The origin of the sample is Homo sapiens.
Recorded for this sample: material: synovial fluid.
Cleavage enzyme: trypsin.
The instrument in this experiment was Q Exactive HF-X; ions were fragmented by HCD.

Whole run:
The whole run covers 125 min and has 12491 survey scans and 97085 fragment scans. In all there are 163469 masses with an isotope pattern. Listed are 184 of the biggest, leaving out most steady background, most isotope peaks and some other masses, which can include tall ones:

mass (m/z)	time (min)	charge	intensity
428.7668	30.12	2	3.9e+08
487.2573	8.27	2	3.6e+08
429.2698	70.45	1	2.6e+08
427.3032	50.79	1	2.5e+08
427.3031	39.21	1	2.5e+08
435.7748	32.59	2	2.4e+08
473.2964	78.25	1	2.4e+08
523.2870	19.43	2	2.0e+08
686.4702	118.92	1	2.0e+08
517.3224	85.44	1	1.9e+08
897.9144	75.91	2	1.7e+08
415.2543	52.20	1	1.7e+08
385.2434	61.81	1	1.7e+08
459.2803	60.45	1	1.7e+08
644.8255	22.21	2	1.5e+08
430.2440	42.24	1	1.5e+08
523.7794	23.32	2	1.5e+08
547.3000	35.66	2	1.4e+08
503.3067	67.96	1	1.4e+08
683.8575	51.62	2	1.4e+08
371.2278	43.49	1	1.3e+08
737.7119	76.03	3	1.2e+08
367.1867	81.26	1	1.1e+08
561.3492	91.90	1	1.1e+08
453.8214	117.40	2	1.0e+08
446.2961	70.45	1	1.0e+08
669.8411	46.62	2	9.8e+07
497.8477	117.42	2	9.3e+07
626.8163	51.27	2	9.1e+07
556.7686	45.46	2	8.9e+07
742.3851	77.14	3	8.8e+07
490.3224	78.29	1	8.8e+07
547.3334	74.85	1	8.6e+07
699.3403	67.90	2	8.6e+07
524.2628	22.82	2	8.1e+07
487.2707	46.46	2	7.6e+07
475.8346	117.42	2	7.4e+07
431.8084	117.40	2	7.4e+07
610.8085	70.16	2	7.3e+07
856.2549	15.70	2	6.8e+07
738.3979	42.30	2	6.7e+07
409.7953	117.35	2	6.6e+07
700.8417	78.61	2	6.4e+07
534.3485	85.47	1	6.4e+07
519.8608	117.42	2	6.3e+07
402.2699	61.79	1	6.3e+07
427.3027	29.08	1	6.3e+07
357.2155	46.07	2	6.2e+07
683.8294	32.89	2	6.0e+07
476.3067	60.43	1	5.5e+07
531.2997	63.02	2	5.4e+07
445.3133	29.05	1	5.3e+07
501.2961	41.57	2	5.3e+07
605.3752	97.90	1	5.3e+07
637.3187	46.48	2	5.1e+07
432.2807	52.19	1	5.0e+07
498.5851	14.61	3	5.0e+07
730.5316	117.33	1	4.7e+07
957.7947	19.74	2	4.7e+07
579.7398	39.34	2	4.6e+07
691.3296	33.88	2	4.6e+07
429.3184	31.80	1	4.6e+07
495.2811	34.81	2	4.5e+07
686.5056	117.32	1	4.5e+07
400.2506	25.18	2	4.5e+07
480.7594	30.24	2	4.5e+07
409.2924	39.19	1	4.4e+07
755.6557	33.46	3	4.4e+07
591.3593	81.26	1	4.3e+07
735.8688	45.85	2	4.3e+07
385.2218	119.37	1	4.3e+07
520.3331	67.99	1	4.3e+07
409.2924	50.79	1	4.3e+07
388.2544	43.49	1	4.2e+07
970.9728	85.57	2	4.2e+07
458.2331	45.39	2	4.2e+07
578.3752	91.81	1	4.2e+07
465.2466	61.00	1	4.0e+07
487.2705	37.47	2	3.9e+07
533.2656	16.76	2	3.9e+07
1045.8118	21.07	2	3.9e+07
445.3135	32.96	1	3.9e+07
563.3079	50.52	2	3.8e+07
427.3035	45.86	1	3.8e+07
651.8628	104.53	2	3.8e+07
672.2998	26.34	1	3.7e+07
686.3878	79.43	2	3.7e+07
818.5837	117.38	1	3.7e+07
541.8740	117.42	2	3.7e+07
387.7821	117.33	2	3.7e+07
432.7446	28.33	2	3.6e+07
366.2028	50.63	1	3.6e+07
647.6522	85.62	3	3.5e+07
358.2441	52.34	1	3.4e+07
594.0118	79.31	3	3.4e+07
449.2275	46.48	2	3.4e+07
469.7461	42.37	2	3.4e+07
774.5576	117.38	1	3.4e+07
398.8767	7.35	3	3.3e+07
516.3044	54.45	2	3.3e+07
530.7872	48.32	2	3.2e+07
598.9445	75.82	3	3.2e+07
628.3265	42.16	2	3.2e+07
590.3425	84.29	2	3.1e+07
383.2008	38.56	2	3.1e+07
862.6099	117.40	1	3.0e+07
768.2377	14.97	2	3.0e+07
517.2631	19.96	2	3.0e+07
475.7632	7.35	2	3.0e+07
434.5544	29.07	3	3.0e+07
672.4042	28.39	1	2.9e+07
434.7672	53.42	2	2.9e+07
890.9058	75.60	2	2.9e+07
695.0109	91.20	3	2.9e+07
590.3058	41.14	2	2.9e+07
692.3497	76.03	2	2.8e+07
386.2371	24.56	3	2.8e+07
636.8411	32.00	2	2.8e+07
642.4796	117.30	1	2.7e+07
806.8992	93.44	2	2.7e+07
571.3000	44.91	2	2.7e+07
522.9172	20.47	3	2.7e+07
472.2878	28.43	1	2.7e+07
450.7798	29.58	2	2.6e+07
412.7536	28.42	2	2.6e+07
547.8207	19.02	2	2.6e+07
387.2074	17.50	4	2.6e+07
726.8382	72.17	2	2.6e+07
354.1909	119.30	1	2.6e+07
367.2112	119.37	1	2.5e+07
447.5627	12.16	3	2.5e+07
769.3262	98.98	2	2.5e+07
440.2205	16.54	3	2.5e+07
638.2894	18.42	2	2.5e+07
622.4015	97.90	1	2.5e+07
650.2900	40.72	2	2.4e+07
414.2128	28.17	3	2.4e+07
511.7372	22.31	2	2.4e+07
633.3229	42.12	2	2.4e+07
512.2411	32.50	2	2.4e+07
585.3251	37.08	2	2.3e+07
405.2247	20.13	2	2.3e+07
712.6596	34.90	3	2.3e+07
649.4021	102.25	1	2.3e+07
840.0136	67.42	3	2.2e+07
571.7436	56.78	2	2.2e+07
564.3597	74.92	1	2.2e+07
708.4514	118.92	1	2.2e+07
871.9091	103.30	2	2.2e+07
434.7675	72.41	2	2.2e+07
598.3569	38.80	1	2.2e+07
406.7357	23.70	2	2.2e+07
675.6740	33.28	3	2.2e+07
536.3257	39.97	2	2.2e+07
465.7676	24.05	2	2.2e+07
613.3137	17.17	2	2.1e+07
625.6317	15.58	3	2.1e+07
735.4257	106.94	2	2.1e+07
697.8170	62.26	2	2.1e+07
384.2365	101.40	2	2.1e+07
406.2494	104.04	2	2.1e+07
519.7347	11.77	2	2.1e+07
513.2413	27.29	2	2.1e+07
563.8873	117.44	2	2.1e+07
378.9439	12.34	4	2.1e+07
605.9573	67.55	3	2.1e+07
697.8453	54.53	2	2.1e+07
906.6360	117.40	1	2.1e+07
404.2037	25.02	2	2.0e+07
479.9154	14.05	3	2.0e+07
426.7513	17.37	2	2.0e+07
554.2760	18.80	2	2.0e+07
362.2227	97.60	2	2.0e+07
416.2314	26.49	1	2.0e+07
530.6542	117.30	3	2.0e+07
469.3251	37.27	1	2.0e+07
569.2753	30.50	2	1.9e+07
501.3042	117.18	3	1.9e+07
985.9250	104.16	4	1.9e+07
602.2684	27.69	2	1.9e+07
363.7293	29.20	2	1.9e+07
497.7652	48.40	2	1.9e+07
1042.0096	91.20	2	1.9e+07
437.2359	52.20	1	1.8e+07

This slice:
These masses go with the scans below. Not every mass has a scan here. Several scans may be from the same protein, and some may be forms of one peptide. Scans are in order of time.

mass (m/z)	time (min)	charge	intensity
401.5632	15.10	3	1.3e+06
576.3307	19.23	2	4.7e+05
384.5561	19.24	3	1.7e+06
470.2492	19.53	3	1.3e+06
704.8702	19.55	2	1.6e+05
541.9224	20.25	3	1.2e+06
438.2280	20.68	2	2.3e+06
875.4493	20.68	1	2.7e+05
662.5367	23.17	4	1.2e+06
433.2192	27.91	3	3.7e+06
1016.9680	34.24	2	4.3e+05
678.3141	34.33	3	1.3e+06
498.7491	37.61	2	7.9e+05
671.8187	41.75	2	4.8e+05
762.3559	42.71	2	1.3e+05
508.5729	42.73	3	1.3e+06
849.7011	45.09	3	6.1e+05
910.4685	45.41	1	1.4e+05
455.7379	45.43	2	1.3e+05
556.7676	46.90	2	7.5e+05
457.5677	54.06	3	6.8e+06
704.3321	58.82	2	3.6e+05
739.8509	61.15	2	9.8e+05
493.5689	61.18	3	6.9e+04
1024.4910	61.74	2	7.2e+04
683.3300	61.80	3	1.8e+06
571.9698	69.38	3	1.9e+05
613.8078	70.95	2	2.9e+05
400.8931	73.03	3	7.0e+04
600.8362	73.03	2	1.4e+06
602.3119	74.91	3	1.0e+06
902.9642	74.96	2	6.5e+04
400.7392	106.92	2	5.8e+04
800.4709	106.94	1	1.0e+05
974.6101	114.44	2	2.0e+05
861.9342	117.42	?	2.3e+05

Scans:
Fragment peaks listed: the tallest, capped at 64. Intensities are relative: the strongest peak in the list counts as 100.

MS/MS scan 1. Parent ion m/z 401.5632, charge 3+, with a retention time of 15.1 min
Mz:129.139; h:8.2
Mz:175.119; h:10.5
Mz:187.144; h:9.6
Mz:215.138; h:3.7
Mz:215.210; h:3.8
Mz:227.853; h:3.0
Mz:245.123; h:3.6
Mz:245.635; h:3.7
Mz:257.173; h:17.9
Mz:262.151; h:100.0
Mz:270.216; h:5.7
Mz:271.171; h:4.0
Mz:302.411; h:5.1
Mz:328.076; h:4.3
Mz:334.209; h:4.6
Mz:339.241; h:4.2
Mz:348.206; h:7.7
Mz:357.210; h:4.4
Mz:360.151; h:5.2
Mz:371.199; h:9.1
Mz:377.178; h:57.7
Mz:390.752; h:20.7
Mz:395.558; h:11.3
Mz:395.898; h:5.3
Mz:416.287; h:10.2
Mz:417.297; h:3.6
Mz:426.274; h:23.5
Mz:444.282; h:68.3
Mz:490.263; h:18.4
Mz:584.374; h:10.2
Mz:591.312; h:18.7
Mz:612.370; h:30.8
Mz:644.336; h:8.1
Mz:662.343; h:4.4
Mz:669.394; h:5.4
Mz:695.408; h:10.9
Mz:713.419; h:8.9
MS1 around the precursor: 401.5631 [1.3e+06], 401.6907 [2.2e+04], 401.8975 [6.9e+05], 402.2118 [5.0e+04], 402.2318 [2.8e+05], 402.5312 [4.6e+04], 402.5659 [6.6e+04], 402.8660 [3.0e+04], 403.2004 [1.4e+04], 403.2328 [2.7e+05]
Call: LQITKEEVSR
ID confidence: 0.25
Source protein: Titin (TTN, Q8WZ42), if the peptide is right
Fragment annotation:
  175.119 y1
  245.123 y2-NH3
  245.635 y4²⁺
  262.151 y2
  348.206 b6-H2O²⁺
  357.210 b6²⁺
  395.558 p-H2O³⁺
  490.263 y4
  584.374 b5
  695.408 b6-H2O
  713.419 b6

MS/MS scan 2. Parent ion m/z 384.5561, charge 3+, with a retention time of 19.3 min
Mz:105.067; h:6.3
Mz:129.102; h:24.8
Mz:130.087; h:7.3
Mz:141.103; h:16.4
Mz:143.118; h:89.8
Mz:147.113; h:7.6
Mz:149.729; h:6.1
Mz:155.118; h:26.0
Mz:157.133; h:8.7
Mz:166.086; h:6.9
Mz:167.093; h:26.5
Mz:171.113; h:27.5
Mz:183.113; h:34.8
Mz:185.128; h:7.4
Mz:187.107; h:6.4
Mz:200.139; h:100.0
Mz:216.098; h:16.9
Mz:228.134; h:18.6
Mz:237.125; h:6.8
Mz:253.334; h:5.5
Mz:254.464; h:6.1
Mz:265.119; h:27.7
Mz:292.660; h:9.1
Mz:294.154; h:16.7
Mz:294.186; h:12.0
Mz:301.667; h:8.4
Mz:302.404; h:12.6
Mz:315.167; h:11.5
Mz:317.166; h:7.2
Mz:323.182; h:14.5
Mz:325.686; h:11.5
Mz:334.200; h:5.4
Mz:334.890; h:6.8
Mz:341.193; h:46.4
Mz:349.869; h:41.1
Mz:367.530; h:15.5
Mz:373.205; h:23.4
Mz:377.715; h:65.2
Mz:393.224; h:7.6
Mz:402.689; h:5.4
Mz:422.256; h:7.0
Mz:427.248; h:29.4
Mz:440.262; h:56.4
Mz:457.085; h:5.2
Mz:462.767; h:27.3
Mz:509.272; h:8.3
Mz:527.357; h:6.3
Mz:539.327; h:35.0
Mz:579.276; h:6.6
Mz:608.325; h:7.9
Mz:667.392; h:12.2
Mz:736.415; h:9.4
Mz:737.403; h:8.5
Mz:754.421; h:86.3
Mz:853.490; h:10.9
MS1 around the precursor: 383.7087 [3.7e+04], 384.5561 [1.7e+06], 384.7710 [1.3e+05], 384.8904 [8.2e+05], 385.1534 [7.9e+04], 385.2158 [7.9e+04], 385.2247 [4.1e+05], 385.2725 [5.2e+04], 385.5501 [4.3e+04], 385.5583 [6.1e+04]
Call: NLAVSQVVH[Carbamidomethyl]K
ID confidence: 0.90
Source protein: Alpha-1-antichymotrypsin (SERPINA3, P01011)
Fragment annotation:
  129.102 y1-H2O
  130.087 y1-NH3
  143.118 int AV-CO
  147.113 y1
  157.133 int LA-CO
  171.113 int AV
  185.128 int LA
  187.107 int VS
  200.139 a2
  216.098 int SQ
  228.134 b2
  294.154 int VH[Carbamidomethyl]
  315.167 int VSQ
  323.182 y2-H2O
  325.686 y5-NH3²⁺
  334.200 y5²⁺
  341.193 y2
  377.715 y6²⁺
  393.224 int VVH[Carbamidomethyl]
  427.248 y7²⁺
  440.262 y3
  462.767 y8²⁺
  539.327 y4
  667.392 y5
  736.415 y6-H2O
  754.421 y6
  853.490 y7

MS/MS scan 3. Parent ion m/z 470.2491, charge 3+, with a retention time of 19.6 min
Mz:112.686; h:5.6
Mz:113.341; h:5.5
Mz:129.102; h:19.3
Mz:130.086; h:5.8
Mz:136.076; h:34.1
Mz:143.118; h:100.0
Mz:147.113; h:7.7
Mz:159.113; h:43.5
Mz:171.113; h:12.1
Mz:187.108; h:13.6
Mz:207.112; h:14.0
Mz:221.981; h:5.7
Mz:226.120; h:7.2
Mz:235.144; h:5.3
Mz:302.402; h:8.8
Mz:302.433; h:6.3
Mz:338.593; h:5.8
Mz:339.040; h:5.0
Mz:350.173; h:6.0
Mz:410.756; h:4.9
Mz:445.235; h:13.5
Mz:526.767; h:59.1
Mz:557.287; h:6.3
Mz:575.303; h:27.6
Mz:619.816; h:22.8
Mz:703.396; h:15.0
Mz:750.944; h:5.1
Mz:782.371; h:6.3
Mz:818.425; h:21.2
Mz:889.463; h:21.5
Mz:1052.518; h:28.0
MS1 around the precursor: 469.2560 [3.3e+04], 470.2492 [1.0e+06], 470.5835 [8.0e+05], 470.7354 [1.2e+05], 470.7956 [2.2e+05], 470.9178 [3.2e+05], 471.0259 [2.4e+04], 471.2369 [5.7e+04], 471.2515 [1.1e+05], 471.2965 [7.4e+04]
Call: GLSVYADKPETTK
ID confidence: 0.99
Source protein: Alpha-1-acid glycoprotein 1 (ORM1, P02763)
Fragment annotation:
  129.102 y1-H2O
  130.086 y1-NH3
  136.076 immonium Y
  143.118 a2
  147.113 y1
  159.113 int SV-CO
  171.113 b2
  187.108 int SV
  350.173 int SVY
  445.235 y8²⁺
  526.767 y9²⁺
  557.287 y5-H2O
  575.303 y5
  619.816 y11²⁺
  703.396 y6
  818.425 y7
  889.463 y8
  1052.518 y9

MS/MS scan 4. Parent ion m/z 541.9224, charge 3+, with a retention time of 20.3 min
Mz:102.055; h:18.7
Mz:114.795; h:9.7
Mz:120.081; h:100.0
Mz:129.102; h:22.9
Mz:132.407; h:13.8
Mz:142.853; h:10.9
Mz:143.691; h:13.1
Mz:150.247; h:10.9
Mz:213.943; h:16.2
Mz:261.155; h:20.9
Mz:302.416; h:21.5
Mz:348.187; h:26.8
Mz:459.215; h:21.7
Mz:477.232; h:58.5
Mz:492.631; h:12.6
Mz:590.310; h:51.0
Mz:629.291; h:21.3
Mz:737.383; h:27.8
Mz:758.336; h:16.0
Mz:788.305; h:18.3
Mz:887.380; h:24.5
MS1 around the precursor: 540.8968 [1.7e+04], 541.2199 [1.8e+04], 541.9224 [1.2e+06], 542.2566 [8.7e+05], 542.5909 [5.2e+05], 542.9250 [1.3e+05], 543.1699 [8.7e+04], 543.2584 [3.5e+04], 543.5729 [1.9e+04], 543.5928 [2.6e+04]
Call: VNK[Carbamidomethyl]DDEEFIESNK
ID confidence: 0.45
Alternatives: [Carbamidomethyl]-VNKDDEEFIESNK (0.20)
The site of the modification is ambiguous.
Source protein: Ceruloplasmin (CP, P00450), if the peptide is right
Fragment annotation, taking the likeliest candidate:
  102.055 immonium E
  120.081 immonium F
  129.102 y1-H2O
  261.155 y2
  348.187 y3
  459.215 y4-H2O
  477.232 y4
  590.310 y5
  629.291 b5
  737.383 y6
  758.336 b6
  887.380 b7

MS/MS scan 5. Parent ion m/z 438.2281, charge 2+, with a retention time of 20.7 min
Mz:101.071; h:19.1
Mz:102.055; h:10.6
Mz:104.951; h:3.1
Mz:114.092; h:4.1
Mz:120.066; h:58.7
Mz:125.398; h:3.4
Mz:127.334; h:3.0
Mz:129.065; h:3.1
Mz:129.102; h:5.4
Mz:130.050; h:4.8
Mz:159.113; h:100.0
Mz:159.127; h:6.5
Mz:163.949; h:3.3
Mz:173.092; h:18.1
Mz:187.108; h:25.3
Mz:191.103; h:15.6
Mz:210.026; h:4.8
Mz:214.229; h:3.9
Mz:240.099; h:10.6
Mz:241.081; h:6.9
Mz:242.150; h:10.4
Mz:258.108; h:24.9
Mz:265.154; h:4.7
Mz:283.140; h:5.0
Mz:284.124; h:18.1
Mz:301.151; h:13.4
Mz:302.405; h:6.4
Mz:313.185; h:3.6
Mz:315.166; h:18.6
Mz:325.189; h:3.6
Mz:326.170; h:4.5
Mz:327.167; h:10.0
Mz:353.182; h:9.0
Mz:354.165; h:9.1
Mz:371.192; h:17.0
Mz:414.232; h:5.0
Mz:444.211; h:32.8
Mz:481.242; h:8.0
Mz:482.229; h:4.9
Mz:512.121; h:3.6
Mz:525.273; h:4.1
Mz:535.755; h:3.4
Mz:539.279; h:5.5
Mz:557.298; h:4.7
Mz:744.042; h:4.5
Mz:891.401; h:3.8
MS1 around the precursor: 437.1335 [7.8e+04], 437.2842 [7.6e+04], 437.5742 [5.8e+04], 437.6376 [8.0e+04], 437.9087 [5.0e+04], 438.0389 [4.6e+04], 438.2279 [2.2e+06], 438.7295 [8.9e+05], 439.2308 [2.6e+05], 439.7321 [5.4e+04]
Call: SVQEIQAT
ID confidence: 0.99
Source protein: Alpha-1-acid glycoprotein 1 (ORM1, P02763) (or a close relative)
Fragment annotation:
  101.071 immonium Q
  102.055 y1-H2O
  120.066 y1
  159.113 a2
  173.092 y2-H2O
  187.108 b2
  191.103 y2
  240.099 int QE-H2O
  242.150 int IQ
  258.108 int QE
  301.151 y3-H2O
  315.166 b3
  353.182 int QEI-H2O
  371.192 int QEI
  414.232 y4-H2O
  444.211 b4
  539.279 b5-H2O
  557.298 b5

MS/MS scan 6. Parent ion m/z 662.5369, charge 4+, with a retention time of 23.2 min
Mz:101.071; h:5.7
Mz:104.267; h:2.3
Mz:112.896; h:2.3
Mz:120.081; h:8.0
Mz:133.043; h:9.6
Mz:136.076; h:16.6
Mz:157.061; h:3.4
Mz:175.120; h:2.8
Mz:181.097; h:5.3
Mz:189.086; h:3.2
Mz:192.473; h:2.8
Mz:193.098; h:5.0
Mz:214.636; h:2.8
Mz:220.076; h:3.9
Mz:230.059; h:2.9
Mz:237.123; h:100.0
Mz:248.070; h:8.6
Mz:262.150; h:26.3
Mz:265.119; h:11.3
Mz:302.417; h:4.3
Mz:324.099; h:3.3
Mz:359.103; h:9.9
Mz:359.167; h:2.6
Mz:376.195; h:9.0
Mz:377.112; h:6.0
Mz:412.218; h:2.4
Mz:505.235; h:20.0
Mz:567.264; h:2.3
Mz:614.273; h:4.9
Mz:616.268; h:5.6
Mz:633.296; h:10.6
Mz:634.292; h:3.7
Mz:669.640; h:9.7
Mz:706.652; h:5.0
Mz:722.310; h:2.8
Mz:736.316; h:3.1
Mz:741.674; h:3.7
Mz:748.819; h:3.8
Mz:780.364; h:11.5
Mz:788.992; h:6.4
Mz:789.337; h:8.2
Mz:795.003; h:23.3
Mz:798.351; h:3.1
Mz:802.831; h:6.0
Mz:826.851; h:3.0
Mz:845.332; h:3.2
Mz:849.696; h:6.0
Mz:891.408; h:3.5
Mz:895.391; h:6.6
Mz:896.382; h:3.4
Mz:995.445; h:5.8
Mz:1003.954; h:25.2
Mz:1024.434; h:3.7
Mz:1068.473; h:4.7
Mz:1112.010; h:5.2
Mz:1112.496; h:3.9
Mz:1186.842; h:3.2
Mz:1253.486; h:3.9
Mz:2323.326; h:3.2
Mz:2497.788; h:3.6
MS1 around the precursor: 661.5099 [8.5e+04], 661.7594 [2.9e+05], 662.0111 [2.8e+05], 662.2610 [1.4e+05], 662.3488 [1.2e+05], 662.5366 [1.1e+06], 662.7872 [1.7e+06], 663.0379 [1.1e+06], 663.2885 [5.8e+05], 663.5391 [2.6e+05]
Call: TYC[Carbamidomethyl]SEPEK[Carbamidomethyl]VDKDNEDFQESNR
ID confidence: 0.65
Alternatives: TYC[Carbamidomethyl]SEPE[Carbamidomethyl]KVDKDNEDFQESNR (0.05)
The site of the modification is ambiguous.
Source protein: Ceruloplasmin (CP, P00450), if the peptide is right
Fragment annotation, taking the likeliest candidate:
  101.071 immonium Q
  120.081 immonium F
  133.043 immonium C(cam)
  136.076 immonium Y
  175.120 y1
  220.076 int C[Carbamidomethyl]S-CO
  230.059 int C[Carbamidomethyl]S-H2O
  237.123 a2
  248.070 int C[Carbamidomethyl]S
  265.119 b2
  324.099 int YC[Carbamidomethyl]
  359.103 int C[Carbamidomethyl]SE-H2O
  359.167 y3-NH3
  376.195 y3
  377.112 int C[Carbamidomethyl]SE
  412.218 int PEK[Carbamidomethyl]
  505.235 y4
  616.268 y5-NH3
  633.296 y5
  669.640 y16³⁺
  741.674 y18³⁺
  748.819 y12²⁺
  780.364 y6
  789.337 y13-H2O²⁺
  795.003 y19³⁺
  798.351 y13²⁺
  895.391 y7
  995.445 y16-NH3²⁺
  1003.954 y16²⁺
  1024.434 y8
  1068.473 y17²⁺
  1112.010 y18²⁺
  1253.486 y10

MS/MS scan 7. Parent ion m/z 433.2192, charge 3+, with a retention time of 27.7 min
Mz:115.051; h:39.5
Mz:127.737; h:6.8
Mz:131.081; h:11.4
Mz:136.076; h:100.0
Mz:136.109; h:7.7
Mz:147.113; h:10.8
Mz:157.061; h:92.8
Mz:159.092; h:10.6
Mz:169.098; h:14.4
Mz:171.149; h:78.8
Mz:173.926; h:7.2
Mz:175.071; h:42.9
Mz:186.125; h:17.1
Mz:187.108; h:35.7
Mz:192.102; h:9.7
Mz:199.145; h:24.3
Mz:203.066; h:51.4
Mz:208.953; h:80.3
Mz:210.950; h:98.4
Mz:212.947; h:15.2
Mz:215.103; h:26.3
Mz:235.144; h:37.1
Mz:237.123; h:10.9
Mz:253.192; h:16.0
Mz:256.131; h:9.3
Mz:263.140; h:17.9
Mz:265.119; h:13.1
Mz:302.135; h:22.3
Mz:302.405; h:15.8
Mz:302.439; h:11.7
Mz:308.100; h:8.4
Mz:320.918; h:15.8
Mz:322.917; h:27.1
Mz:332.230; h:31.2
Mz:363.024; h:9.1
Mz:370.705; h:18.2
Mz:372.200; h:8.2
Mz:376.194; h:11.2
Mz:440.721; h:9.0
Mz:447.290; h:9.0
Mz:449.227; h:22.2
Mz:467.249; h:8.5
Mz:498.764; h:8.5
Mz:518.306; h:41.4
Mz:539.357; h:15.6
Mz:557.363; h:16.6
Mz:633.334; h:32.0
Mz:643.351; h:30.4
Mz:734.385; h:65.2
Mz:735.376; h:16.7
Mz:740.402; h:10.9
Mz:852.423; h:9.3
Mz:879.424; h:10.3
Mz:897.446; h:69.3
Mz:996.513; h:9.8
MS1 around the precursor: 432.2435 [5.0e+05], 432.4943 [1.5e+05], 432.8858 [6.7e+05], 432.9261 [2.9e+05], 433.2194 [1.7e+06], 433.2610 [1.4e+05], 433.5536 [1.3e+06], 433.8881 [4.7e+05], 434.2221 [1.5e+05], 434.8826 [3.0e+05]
Call: SDVVYTDWKK[Carbamidomethyl]
ID confidence: 0.80
Alternatives: SDVVYTDWK[Carbamidomethyl]K (0.10)
The site of the modification is ambiguous.
Source protein: Alpha-1-acid glycoprotein 1 (ORM1, P02763)
Fragment annotation, taking the likeliest candidate:
  136.076 immonium Y
  159.092 immonium W
  175.071 a2
  186.125 y1-H2O
  187.108 y1-NH3
  203.066 b2
  302.135 b3
  332.230 y2
  449.227 y6²⁺
  498.764 y7²⁺
  518.306 y3
  633.334 y4
  734.385 y5
  897.446 y6
  996.513 y7

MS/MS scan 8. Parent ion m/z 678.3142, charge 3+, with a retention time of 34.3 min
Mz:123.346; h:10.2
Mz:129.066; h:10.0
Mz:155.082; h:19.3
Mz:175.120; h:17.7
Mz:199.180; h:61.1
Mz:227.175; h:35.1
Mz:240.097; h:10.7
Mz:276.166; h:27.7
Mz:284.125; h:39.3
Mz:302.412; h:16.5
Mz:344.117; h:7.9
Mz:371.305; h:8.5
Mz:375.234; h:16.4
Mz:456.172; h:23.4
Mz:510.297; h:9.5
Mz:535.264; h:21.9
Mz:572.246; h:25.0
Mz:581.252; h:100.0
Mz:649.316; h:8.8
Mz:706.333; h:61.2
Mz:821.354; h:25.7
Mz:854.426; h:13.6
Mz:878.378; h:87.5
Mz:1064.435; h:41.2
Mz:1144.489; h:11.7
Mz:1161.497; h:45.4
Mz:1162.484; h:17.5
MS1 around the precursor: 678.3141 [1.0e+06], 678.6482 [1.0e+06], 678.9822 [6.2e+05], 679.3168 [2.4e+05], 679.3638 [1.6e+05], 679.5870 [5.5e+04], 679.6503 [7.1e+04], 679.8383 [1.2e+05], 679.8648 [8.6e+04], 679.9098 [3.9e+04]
Call: LLATEEQSPGEGDGNC[Carbamidomethyl]VTR
ID confidence: 0.99
Source protein: Ceruloplasmin (CP, P00450)
Fragment annotation:
  155.082 int PG
  175.120 y1
  199.180 a2
  227.175 b2
  276.166 y2
  284.125 int PGE
  344.117 int GDGN
  375.234 y3
  456.172 int PGEGD
  510.297 b5-H2O
  535.264 y4
  572.246 y11-H2O²⁺
  581.252 y11²⁺
  649.316 y5
  706.333 y6
  821.354 y7
  854.426 b8-H2O
  878.378 y8
  1064.435 y10
  1161.497 y11

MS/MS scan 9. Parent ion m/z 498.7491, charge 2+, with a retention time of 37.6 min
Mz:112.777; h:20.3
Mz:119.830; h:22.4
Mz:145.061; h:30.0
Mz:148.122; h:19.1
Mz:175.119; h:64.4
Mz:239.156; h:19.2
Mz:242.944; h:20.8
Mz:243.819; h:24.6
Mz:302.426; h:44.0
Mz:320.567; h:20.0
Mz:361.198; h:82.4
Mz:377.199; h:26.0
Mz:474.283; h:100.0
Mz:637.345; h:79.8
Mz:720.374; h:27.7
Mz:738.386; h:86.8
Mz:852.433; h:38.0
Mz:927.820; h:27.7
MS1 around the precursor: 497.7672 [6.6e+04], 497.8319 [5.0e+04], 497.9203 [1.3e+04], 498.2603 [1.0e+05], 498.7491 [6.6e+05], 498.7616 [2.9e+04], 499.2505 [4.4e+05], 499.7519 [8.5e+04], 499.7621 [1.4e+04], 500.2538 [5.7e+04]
Call: SGNTYLWR
ID confidence: 0.99
Source protein: Ceruloplasmin (CP, P00450)
Fragment annotation:
  145.061 b2
  175.119 y1
  361.198 y2
  474.283 y3
  637.345 y4
  720.374 y5-H2O
  738.386 y5
  852.433 y6

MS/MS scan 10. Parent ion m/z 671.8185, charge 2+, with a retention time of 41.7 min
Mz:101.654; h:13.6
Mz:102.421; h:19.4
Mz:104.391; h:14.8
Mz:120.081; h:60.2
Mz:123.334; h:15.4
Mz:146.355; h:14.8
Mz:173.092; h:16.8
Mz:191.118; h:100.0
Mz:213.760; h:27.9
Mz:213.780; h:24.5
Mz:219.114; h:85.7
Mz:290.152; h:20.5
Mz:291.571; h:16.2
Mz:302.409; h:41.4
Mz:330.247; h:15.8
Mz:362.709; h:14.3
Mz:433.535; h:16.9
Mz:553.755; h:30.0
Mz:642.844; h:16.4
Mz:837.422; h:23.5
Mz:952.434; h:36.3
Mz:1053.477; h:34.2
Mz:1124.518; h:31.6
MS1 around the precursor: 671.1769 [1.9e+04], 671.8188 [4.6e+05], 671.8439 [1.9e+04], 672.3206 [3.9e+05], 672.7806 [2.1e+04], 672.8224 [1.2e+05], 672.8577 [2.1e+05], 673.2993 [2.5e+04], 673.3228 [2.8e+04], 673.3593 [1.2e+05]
Call: AFATDFQDSAAAK
ID confidence: 0.90
Source protein: Alpha-1-antichymotrypsin (SERPINA3, P01011)
Fragment annotation:
  120.081 immonium F
  173.092 int AT
  191.118 a2
  219.114 b2
  290.152 b3
  553.755 y11-H2O²⁺
  837.422 y8
  952.434 y9
  1053.477 y10
  1124.518 y11

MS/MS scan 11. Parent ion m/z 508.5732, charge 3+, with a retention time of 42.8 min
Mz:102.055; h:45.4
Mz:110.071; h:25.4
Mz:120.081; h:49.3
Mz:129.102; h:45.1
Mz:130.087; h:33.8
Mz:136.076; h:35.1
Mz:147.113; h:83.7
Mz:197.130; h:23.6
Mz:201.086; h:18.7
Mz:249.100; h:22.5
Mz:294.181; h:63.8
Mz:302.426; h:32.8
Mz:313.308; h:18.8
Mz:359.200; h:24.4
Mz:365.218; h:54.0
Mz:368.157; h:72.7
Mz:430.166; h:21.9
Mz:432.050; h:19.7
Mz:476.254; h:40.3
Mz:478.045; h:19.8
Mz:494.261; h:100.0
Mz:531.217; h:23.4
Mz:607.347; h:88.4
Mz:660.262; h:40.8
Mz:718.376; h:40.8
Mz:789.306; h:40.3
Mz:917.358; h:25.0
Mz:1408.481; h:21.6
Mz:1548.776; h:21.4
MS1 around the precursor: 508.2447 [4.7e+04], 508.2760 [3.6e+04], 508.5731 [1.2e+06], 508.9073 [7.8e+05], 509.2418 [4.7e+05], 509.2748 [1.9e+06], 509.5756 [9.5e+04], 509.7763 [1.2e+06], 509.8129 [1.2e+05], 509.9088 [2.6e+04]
Call: TEHYEEQIEAFK
ID confidence: 0.99
Source protein: Complement component C9 (C9, P02748)
Fragment annotation:
  102.055 immonium E
  110.071 immonium H
  120.081 immonium F
  129.102 y1-H2O
  130.087 y1-NH3
  136.076 immonium Y
  147.113 y1
  201.086 int EA
  294.181 y2
  359.200 y6-H2O²⁺
  365.218 y3
  368.157 b3
  476.254 y4-H2O
  494.261 y4
  531.217 b4
  607.347 y5
  660.262 b5
  718.376 y6-NH3
  789.306 b6
  917.358 b7

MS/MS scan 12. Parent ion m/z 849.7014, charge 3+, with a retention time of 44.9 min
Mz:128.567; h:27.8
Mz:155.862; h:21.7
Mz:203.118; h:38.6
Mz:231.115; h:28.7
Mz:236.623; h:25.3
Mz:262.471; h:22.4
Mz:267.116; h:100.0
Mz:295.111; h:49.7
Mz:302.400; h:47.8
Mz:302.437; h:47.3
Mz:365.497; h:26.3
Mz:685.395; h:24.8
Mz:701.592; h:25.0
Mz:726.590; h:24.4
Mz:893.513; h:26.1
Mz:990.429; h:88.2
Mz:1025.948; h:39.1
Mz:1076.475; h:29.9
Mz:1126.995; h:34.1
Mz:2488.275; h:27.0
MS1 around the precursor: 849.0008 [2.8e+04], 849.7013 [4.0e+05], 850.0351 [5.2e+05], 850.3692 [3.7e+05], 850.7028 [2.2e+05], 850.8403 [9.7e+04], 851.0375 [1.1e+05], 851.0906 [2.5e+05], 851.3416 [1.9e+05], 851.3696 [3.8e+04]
Call: not identified

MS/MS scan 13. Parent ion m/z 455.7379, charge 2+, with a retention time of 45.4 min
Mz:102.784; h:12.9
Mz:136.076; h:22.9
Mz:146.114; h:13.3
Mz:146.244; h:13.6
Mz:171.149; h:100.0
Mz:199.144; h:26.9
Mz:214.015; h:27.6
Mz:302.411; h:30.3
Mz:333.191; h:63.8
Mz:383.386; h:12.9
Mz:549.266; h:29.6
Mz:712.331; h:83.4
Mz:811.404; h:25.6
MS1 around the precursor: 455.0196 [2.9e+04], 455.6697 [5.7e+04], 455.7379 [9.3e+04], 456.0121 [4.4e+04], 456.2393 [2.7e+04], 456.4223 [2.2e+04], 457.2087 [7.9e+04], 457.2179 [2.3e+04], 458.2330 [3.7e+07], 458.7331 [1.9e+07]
Call: VVYTDWK
ID confidence: 0.98
Source protein: Alpha-1-acid glycoprotein 1 (ORM1, P02763)
Fragment annotation:
  136.076 immonium Y
  171.149 a2
  199.144 b2
  333.191 y2
  549.266 y4
  712.331 y5
  811.404 y6

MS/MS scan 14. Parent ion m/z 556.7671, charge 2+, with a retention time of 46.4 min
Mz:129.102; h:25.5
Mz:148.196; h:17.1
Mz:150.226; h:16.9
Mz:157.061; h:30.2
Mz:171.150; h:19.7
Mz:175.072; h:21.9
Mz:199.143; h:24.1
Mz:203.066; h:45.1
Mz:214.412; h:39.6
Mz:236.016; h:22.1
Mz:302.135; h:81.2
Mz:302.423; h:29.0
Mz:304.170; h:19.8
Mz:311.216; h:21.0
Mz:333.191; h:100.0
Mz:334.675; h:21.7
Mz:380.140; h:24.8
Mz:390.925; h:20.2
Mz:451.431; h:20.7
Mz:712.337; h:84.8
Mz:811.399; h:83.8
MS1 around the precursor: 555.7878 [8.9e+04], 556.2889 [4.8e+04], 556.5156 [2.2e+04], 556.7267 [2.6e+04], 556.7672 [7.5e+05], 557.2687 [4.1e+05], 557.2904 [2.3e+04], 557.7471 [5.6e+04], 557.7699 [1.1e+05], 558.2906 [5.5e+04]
Compared with scan 13, the neutral mass is about 202.06 Da heavier. Shared peaks include that scan's y2, y5 and y6.
Call: SDVVYTDWK
ID confidence: 0.99
Source protein: Alpha-1-acid glycoprotein 1 (ORM1, P02763)
Fragment annotation:
  129.102 y1-H2O
  171.150 int VV-CO
  175.072 a2
  199.143 int VV
  203.066 b2
  302.135 b3
  333.191 y2
  712.337 y5
  811.399 y6

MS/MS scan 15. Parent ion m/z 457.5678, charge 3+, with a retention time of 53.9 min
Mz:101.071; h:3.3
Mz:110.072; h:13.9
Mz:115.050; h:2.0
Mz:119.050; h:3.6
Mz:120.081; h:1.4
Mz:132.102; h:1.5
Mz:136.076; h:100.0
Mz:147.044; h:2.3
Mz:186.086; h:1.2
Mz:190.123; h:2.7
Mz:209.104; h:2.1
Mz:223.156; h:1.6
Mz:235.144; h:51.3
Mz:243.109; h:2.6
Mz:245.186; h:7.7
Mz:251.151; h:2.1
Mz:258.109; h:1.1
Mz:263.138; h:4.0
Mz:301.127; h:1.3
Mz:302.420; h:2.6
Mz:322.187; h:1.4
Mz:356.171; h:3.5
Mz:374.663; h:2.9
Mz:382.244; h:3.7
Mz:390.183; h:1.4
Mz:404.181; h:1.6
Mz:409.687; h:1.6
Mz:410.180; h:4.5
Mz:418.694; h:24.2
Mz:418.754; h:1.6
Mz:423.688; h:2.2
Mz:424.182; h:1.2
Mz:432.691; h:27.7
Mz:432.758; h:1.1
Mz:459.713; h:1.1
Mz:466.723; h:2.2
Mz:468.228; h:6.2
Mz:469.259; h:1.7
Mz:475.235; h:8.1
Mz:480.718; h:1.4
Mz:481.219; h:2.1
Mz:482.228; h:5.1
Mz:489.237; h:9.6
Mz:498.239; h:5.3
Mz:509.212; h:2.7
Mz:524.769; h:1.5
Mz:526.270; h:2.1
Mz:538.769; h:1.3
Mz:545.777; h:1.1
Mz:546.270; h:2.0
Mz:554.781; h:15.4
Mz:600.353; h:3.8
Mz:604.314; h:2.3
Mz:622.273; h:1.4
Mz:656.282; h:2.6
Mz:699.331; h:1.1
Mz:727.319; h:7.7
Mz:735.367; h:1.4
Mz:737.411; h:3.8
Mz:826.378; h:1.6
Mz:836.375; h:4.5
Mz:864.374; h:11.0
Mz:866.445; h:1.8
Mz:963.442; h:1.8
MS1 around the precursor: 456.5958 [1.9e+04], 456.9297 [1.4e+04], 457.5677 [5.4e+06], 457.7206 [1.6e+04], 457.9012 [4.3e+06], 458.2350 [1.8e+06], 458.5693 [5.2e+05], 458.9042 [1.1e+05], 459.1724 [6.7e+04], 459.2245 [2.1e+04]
Call: YVGGQEHFAHLL
ID confidence: 0.99
Source protein: Alpha-1-acid glycoprotein 1 (ORM1, P02763)
Fragment annotation:
  101.071 immonium Q
  110.072 immonium H
  115.050 int GG
  120.081 immonium F
  132.102 y1
  136.076 immonium Y
  186.086 int GQ
  209.104 int AH
  223.156 int HL-CO
  235.144 a2
  243.109 int GGQ
  245.186 y2
  251.151 int HL
  258.109 int QE
  263.138 b2
  322.187 int AHL
  356.171 int HFA
  382.244 y3
  459.713 b8²⁺
  469.259 int FAHL
  526.270 y9²⁺
  545.777 y10-H2O²⁺
  546.270 y10-NH3²⁺
  554.781 y10²⁺
  600.353 y5
  604.314 y11²⁺
  737.411 y6
  866.445 y7

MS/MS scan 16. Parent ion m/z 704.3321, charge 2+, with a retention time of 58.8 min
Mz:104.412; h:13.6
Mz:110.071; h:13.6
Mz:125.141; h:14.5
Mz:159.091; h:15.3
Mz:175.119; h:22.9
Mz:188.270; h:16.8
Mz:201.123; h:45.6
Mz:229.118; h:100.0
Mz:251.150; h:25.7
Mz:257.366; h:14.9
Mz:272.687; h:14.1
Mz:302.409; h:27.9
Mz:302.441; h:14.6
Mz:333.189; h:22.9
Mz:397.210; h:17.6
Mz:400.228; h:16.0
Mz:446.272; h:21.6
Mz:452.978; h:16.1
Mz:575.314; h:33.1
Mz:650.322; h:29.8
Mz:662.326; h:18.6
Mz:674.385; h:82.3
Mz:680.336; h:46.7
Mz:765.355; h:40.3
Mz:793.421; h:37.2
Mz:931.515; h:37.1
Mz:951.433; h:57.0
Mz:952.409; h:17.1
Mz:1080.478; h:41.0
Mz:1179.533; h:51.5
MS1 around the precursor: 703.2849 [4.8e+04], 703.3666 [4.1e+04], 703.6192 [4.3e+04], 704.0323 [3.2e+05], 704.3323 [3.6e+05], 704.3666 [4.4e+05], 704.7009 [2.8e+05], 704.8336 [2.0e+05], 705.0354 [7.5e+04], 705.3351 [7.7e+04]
Call: VEVEWDYSPQR
ID confidence: 0.99
Source protein: Ceruloplasmin (CP, P00450)
Fragment annotation:
  159.091 immonium W
  175.119 y1
  201.123 a2
  229.118 b2
  400.228 y3
  650.322 y5
  765.355 y6
  951.433 y7
  1080.478 y8
  1179.533 y9

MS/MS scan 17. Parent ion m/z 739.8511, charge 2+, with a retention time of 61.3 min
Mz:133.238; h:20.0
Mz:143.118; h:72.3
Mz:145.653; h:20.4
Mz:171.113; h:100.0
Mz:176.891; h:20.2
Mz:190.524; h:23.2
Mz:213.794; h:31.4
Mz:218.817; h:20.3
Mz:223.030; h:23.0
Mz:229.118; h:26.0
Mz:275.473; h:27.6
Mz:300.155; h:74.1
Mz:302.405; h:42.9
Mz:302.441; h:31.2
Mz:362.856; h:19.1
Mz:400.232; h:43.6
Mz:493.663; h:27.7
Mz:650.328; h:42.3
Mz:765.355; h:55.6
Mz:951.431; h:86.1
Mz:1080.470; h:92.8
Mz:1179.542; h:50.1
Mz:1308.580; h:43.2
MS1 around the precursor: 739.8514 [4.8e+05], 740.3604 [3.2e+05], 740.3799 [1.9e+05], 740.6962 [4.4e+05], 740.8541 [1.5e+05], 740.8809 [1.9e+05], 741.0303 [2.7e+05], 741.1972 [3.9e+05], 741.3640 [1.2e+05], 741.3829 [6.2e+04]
Relative to scan 16, this peptide measures about 71.04 Da heavier. Recurring here: scan 16's y3, y5, y6, y7, y8 and y9. Moved by the same mass: that scan's b2 to 300.155 (b3 here).
Call: AVEVEWDYSPQR
ID confidence: 0.99
Source protein: Ceruloplasmin (CP, P00450)
Fragment annotation:
  143.118 a2
  171.113 b2
  229.118 int VE
  300.155 b3
  400.232 y3
  650.328 y5
  765.355 y6
  951.431 y7
  1080.470 y8
  1179.542 y9
  1308.580 y10

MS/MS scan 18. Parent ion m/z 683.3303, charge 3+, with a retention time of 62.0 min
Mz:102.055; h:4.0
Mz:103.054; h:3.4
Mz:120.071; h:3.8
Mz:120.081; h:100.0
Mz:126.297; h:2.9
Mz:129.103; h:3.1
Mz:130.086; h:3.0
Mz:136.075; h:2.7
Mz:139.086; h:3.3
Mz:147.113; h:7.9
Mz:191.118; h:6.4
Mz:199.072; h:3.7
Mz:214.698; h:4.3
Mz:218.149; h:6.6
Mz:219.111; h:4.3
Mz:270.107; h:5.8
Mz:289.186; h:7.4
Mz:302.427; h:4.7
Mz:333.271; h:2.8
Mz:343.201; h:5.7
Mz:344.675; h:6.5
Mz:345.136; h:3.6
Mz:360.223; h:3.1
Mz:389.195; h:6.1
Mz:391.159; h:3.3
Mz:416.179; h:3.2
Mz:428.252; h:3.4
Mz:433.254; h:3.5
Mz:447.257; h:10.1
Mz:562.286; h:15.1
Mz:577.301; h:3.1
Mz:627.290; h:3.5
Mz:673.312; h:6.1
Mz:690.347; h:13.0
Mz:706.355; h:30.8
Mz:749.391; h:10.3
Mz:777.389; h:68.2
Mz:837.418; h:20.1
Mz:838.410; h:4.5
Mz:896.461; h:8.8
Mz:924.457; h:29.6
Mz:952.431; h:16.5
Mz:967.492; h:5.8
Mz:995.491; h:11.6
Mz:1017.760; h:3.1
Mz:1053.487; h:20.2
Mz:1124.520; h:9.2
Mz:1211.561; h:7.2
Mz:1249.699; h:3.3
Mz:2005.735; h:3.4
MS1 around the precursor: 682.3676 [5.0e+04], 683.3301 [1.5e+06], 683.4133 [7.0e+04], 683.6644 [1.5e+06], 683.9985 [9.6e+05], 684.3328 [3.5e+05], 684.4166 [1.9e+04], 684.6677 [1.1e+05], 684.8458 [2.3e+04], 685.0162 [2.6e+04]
Against scan 10, this peptide measures about 705.35 Da heavier. Shared peaks include scan 10's y8, y9, y10 and y11. Shifted by that mass: that scan's b2 to 924.457 (b8 here), b3 to 995.491 (b9 here).
Call: RLYGSEAFATDFQDSAAAK
ID confidence: 0.99
Source protein: Alpha-1-antichymotrypsin (SERPINA3, P01011)
Fragment annotation:
  102.055 immonium E
  120.081 immonium F
  129.103 y1-H2O
  130.086 y1-NH3
  136.075 immonium Y
  147.113 y1
  191.118 int AF-CO
  218.149 y2
  219.111 int AF
  289.186 y3
  343.201 y4-NH3
  344.675 b6-H2O²⁺
  360.223 y4
  389.195 b7²⁺
  391.159 int DFQ
  433.254 b3
  447.257 y5
  562.286 y6
  577.301 b5
  627.290 y12-H2O²⁺
  673.312 y7-NH3
  690.347 y7
  706.355 b6
  749.391 a7
  777.389 b7
  837.418 y8
  896.461 a8
  924.457 b8
  952.431 y9
  967.492 a9
  995.491 b9
  1053.487 y10
  1124.520 y11
  1211.561 b11

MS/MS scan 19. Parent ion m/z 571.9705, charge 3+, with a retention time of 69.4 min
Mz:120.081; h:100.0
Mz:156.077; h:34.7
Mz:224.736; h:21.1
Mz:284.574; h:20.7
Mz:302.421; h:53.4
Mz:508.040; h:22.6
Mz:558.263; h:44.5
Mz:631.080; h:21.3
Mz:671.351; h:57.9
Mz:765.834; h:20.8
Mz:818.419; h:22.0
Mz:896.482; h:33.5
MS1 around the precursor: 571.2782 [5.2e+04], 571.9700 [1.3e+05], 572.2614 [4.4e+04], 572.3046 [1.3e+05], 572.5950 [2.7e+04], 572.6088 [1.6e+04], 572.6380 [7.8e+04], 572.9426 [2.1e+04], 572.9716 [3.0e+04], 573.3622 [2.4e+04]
Call: RDTANLFPQTSLTLH
ID confidence: 0.90
Source protein: Ceruloplasmin (CP, P00450)
Fragment annotation:
  120.081 immonium F
  156.077 y1
  558.263 b5
  671.351 b6
  818.419 b7
  896.482 y8

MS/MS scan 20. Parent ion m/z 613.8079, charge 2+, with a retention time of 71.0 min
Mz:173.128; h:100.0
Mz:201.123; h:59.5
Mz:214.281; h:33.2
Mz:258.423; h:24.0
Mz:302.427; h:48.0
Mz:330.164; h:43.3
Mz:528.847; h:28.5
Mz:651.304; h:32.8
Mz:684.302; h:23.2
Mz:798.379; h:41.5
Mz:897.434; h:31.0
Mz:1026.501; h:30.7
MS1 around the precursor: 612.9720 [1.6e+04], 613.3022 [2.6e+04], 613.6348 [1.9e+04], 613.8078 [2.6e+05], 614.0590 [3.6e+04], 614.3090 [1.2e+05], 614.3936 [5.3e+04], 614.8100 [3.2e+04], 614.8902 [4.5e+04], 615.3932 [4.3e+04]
Call: SIEVFGQFN[Deamidated]GK
ID confidence: 0.85
Source protein: Complement component C9 (C9, P02748)
Fragment annotation:
  173.128 a2
  201.123 b2
  330.164 b3
  651.304 y6
  798.379 y7
  897.434 y8
  1026.501 y9

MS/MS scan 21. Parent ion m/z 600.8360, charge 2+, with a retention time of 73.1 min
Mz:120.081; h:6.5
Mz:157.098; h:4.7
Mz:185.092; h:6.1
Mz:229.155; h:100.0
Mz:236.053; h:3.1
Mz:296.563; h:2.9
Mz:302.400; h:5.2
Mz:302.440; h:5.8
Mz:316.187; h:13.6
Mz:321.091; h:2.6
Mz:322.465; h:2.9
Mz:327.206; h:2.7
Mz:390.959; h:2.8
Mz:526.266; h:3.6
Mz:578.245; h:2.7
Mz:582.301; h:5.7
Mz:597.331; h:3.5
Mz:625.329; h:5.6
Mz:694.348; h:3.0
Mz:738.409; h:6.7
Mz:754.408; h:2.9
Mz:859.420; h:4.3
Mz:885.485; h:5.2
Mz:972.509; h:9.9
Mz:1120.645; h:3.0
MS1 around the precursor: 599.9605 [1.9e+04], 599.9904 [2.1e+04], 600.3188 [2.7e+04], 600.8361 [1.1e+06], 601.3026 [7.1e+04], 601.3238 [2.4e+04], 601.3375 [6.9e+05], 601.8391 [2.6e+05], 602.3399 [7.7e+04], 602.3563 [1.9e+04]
Call: APDKNVIFSPL
ID confidence: 0.99
Source protein: Alpha-1-antichymotrypsin (SERPINA3, P01011)
Fragment annotation:
  120.081 immonium F
  157.098 int SP-CO
  185.092 int SP
  229.155 y2
  316.187 y3
  526.266 b5
  597.331 a6
  625.329 b6
  738.409 b7
  885.485 b8
  972.509 b9

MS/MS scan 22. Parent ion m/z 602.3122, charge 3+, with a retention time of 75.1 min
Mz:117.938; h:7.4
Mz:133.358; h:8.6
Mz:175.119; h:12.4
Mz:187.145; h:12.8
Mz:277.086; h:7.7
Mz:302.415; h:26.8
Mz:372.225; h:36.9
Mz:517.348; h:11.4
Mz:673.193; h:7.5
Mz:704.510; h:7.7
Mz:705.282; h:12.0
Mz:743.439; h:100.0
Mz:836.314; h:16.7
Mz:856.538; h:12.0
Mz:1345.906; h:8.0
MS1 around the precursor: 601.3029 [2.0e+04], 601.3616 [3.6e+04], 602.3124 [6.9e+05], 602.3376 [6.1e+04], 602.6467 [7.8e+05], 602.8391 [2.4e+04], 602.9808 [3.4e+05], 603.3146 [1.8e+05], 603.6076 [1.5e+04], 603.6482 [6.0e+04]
Call: M[Oxidation]EEVEAMLLPETLKR
ID confidence: 0.95
Source protein: Alpha-1-antichymotrypsin (SERPINA3, P01011)
Fragment annotation:
  175.119 y1
  277.086 b2
  372.225 y6²⁺
  517.348 y4
  705.282 b6
  743.439 y6
  836.314 b7
  856.538 y7

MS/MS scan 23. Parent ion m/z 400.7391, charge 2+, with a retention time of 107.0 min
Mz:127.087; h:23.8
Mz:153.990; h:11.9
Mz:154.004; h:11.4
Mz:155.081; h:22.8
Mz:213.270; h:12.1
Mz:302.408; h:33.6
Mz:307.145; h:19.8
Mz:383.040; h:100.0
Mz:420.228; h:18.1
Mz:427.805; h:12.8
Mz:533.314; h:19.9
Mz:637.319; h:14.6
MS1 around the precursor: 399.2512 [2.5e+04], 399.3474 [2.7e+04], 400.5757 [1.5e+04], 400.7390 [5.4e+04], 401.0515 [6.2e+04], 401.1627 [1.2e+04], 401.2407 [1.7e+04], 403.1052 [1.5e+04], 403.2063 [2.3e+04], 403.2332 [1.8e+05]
Call: GPLIIC[Carbamidomethyl]K
ID confidence: 0.90
Alternatives: GPLLIC[Carbamidomethyl]K (0.05)
These differ only by I and L, which have the same mass.
Source protein: Ceruloplasmin (CP, P00450) (or a close relative)
Fragment annotation, taking the likeliest candidate:
  127.087 a2
  155.081 b2
  307.145 y2
  420.228 y3
  533.314 y4

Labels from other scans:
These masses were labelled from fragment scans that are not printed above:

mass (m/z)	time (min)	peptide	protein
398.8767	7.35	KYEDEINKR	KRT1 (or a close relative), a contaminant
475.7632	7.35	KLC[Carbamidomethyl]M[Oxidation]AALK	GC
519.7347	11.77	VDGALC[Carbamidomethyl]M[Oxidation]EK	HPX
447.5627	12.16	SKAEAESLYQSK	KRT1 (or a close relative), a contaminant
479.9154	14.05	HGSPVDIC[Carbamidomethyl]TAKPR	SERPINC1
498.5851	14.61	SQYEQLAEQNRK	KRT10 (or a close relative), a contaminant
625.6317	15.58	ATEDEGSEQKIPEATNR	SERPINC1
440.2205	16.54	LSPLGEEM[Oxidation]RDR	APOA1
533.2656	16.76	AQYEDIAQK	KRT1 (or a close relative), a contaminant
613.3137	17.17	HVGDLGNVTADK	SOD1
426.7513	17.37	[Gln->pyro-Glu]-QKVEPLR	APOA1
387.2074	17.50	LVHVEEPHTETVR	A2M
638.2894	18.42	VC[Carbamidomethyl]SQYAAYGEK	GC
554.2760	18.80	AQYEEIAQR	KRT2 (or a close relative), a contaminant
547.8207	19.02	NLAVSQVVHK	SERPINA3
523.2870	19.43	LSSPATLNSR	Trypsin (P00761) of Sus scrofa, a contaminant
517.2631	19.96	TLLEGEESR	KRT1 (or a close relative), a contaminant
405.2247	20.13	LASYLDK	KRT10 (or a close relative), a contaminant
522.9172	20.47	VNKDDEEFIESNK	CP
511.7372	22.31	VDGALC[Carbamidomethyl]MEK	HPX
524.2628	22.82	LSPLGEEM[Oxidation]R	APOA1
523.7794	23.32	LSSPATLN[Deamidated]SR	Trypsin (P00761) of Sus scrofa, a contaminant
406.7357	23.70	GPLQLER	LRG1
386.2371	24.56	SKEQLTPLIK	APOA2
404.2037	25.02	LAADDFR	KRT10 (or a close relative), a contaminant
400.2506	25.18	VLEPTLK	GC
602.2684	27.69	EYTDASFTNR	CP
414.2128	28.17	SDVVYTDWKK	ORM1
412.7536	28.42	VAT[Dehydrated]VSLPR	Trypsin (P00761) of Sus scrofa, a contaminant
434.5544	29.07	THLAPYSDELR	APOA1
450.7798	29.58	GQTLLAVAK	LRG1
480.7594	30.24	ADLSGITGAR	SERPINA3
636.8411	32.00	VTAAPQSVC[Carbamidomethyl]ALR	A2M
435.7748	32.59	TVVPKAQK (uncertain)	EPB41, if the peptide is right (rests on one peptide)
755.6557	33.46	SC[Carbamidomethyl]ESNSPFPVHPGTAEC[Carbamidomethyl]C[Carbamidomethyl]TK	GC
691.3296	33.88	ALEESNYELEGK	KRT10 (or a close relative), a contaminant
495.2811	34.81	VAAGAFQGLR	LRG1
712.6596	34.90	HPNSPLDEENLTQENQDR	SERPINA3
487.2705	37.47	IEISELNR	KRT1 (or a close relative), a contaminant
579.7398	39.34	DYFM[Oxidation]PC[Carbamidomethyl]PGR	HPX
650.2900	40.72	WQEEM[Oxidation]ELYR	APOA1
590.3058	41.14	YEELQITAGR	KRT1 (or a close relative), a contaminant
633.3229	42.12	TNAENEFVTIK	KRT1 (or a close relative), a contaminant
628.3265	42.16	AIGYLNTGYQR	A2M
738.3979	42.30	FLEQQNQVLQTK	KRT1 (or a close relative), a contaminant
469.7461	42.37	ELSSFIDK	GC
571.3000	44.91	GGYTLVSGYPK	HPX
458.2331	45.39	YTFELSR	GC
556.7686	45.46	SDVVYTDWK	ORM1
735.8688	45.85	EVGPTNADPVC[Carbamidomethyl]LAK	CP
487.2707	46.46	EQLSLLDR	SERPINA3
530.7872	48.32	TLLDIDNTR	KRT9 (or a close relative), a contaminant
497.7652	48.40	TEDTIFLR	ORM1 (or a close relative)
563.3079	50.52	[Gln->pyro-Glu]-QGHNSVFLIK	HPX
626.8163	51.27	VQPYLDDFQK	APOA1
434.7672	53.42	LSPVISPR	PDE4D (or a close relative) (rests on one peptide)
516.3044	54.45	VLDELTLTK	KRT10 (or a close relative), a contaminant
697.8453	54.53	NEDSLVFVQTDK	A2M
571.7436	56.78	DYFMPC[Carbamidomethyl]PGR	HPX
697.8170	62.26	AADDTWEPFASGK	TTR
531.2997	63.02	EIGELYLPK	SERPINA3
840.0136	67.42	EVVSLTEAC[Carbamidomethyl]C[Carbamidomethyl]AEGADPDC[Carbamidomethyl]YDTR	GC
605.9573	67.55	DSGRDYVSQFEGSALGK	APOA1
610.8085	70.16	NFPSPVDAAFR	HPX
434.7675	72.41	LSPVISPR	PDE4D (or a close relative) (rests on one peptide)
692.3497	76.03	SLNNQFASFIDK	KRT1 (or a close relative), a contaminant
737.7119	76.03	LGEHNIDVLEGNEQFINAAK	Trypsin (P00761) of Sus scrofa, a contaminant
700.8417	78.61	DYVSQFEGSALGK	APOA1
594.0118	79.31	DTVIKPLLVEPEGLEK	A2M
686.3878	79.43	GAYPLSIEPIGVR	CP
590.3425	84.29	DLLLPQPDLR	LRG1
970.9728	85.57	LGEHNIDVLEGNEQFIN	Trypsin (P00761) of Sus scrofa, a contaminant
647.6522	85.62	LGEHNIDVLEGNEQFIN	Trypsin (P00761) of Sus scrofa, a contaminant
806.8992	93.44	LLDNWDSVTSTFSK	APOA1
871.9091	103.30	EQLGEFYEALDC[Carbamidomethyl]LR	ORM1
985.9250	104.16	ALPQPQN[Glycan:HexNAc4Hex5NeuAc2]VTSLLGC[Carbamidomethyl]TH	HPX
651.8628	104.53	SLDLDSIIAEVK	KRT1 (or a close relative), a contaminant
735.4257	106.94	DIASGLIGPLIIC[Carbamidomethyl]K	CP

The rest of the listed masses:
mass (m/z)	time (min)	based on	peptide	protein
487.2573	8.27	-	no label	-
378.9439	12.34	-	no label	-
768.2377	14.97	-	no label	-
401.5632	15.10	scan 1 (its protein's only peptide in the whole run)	LQITKEEVSR (only a guess)	TTN, if the peptide is right (rests on one peptide)
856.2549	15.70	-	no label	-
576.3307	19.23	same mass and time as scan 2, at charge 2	NLAVSQVVH[Carbamidomethyl]K	SERPINA3
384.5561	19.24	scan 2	NLAVSQVVH[Carbamidomethyl]K	SERPINA3
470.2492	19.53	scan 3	GLSVYADKPETTK	ORM1
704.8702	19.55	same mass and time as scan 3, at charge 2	GLSVYADKPETTK	ORM1
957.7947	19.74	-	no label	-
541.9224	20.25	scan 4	VNK[Carbamidomethyl]DDEEFIESNK (only a guess)	CP, if the peptide is right
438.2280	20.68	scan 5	SVQEIQAT	ORM1 (or a close relative)
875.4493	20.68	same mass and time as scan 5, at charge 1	SVQEIQAT	ORM1 (or a close relative)
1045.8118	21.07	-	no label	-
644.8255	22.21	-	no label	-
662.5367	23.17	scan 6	TYC[Carbamidomethyl]SEPEK[Carbamidomethyl]VDKDNEDFQESNR (uncertain)	CP, if the peptide is right
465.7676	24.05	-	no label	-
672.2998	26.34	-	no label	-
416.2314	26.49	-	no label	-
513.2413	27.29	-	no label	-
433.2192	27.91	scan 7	SDVVYTDWKK[Carbamidomethyl] (site uncertain)	ORM1
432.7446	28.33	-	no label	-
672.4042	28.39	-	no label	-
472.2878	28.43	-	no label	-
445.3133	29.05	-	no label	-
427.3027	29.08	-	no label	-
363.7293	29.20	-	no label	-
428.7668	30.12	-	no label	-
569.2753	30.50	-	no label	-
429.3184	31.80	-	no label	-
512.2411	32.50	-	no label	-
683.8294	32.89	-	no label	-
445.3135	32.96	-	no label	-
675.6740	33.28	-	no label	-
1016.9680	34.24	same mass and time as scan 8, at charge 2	LLATEEQSPGEGDGNC[Carbamidomethyl]VTR	CP
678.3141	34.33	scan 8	LLATEEQSPGEGDGNC[Carbamidomethyl]VTR	CP
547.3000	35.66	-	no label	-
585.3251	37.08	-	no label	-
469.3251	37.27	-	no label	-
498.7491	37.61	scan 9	SGNTYLWR	CP
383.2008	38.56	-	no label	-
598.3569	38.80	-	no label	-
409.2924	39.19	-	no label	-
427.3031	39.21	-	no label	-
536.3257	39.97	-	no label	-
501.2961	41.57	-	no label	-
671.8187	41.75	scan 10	AFATDFQDSAAAK	SERPINA3
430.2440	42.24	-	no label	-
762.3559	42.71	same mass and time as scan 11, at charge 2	TEHYEEQIEAFK	C9
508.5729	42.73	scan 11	TEHYEEQIEAFK	C9
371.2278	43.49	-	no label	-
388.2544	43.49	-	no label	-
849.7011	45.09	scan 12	no label	-
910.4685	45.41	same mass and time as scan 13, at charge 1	VVYTDWK	ORM1
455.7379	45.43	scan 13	VVYTDWK	ORM1
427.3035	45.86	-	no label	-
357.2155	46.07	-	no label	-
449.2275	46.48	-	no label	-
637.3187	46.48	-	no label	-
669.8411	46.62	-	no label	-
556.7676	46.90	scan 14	SDVVYTDWK	ORM1
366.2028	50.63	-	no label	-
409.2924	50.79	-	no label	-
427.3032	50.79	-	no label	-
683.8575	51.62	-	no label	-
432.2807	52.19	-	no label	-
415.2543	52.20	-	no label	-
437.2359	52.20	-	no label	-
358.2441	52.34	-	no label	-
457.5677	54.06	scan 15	YVGGQEHFAHLL	ORM1
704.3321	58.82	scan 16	VEVEWDYSPQR	CP
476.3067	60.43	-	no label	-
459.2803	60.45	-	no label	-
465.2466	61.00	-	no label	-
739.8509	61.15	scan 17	AVEVEWDYSPQR	CP
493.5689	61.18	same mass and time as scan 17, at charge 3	AVEVEWDYSPQR	CP
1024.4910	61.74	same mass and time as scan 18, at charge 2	RLYGSEAFATDFQDSAAAK	SERPINA3
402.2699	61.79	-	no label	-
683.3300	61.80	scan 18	RLYGSEAFATDFQDSAAAK	SERPINA3
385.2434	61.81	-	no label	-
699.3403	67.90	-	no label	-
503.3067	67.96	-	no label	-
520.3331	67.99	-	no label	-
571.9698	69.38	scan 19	RDTANLFPQTSLTLH	CP
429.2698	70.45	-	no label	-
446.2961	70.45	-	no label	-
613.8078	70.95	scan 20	SIEVFGQFN[Deamidated]GK	C9
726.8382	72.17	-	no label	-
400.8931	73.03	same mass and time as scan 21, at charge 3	APDKNVIFSPL	SERPINA3
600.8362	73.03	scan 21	APDKNVIFSPL	SERPINA3
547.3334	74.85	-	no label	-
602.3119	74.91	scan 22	M[Oxidation]EEVEAMLLPETLKR	SERPINA3
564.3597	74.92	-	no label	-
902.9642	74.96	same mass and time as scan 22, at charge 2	M[Oxidation]EEVEAMLLPETLKR	SERPINA3
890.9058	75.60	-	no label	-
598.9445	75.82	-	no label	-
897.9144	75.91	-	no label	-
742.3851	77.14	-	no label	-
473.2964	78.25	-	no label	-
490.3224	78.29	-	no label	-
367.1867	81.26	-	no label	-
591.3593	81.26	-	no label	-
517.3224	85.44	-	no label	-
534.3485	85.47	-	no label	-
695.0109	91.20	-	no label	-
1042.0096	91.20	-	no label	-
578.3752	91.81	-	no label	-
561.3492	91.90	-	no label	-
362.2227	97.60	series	probably an ethoxylated polymer, in a series 44.026 Da apart in neutral mass	-
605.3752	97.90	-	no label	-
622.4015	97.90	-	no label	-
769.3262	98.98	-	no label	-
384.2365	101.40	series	probably an ethoxylated polymer, in a series 44.026 Da apart in neutral mass	-
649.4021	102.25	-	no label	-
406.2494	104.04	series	probably an ethoxylated polymer, in a series 44.026 Da apart in neutral mass	-
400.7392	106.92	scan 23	GPLIIC[Carbamidomethyl]K	CP (or a close relative)
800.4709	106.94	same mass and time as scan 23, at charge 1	GPLIIC[Carbamidomethyl]K	CP (or a close relative)
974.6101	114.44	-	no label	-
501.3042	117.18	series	probably an ethoxylated polymer, in a series 44.026 Da apart in neutral mass	-
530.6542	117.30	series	probably an ethoxylated polymer, in a series 44.026 Da apart in neutral mass	-
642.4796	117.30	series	probably an ethoxylated polymer, in a series 44.026 Da apart in neutral mass	-
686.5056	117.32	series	probably an ethoxylated polymer, in a series 44.026 Da apart in neutral mass	-
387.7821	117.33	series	probably an ethoxylated polymer, in a series 44.026 Da apart in neutral mass	-
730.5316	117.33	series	probably an ethoxylated polymer, in a series 44.026 Da apart in neutral mass	-
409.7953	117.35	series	probably an ethoxylated polymer, in a series 44.026 Da apart in neutral mass	-
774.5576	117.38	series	probably an ethoxylated polymer, in a series 44.026 Da apart in neutral mass	-
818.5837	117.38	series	probably an ethoxylated polymer, in a series 44.026 Da apart in neutral mass	-
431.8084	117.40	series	probably an ethoxylated polymer, in a series 44.026 Da apart in neutral mass	-
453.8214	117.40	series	probably an ethoxylated polymer, in a series 44.026 Da apart in neutral mass	-
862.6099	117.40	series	probably an ethoxylated polymer, in a series 44.026 Da apart in neutral mass	-
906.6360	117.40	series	probably an ethoxylated polymer, in a series 44.026 Da apart in neutral mass	-
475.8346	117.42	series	probably an ethoxylated polymer, in a series 44.026 Da apart in neutral mass	-
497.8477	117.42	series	probably an ethoxylated polymer, in a series 44.026 Da apart in neutral mass	-
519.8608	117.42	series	probably an ethoxylated polymer, in a series 44.026 Da apart in neutral mass	-
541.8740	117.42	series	probably an ethoxylated polymer, in a series 44.026 Da apart in neutral mass	-
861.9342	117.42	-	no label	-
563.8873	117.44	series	probably an ethoxylated polymer, in a series 44.026 Da apart in neutral mass	-
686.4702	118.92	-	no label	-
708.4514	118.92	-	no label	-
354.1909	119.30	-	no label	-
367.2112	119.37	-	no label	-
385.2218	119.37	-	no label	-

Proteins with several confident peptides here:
- Scans 2, 10, 18, 21 and 22: 5 peptides of Alpha-1-antichymotrypsin (SERPINA3, P01011). These scans cover residues 68-78, 159-177, 284-298 and 351-360 of its 423 residues.
- Scans 3, 5, 7, 13, 14 and 15: 6 peptides of Alpha-1-acid glycoprotein 1 (ORM1, P02763). These scans cover residues 58-65, 109-120, 141-153 and 171-180 of its 201 residues. 1 of the peptides could also come from a close relative.
- Scans 8, 9, 16, 17, 19 and 23: 6 peptides of Ceruloplasmin (CP, P00450). These scans cover residues 159-177, 195-201, 661-668, 672-686 and 738-749 of its 1065 residues. 1 of the peptides could also come from a close relative. Scans 4 and 6 may belong here too.
- Scans 11 and 20: 2 peptides of Complement component C9 (C9, P02748). These scans cover residues 66-76 and 214-225 of its 559 residues.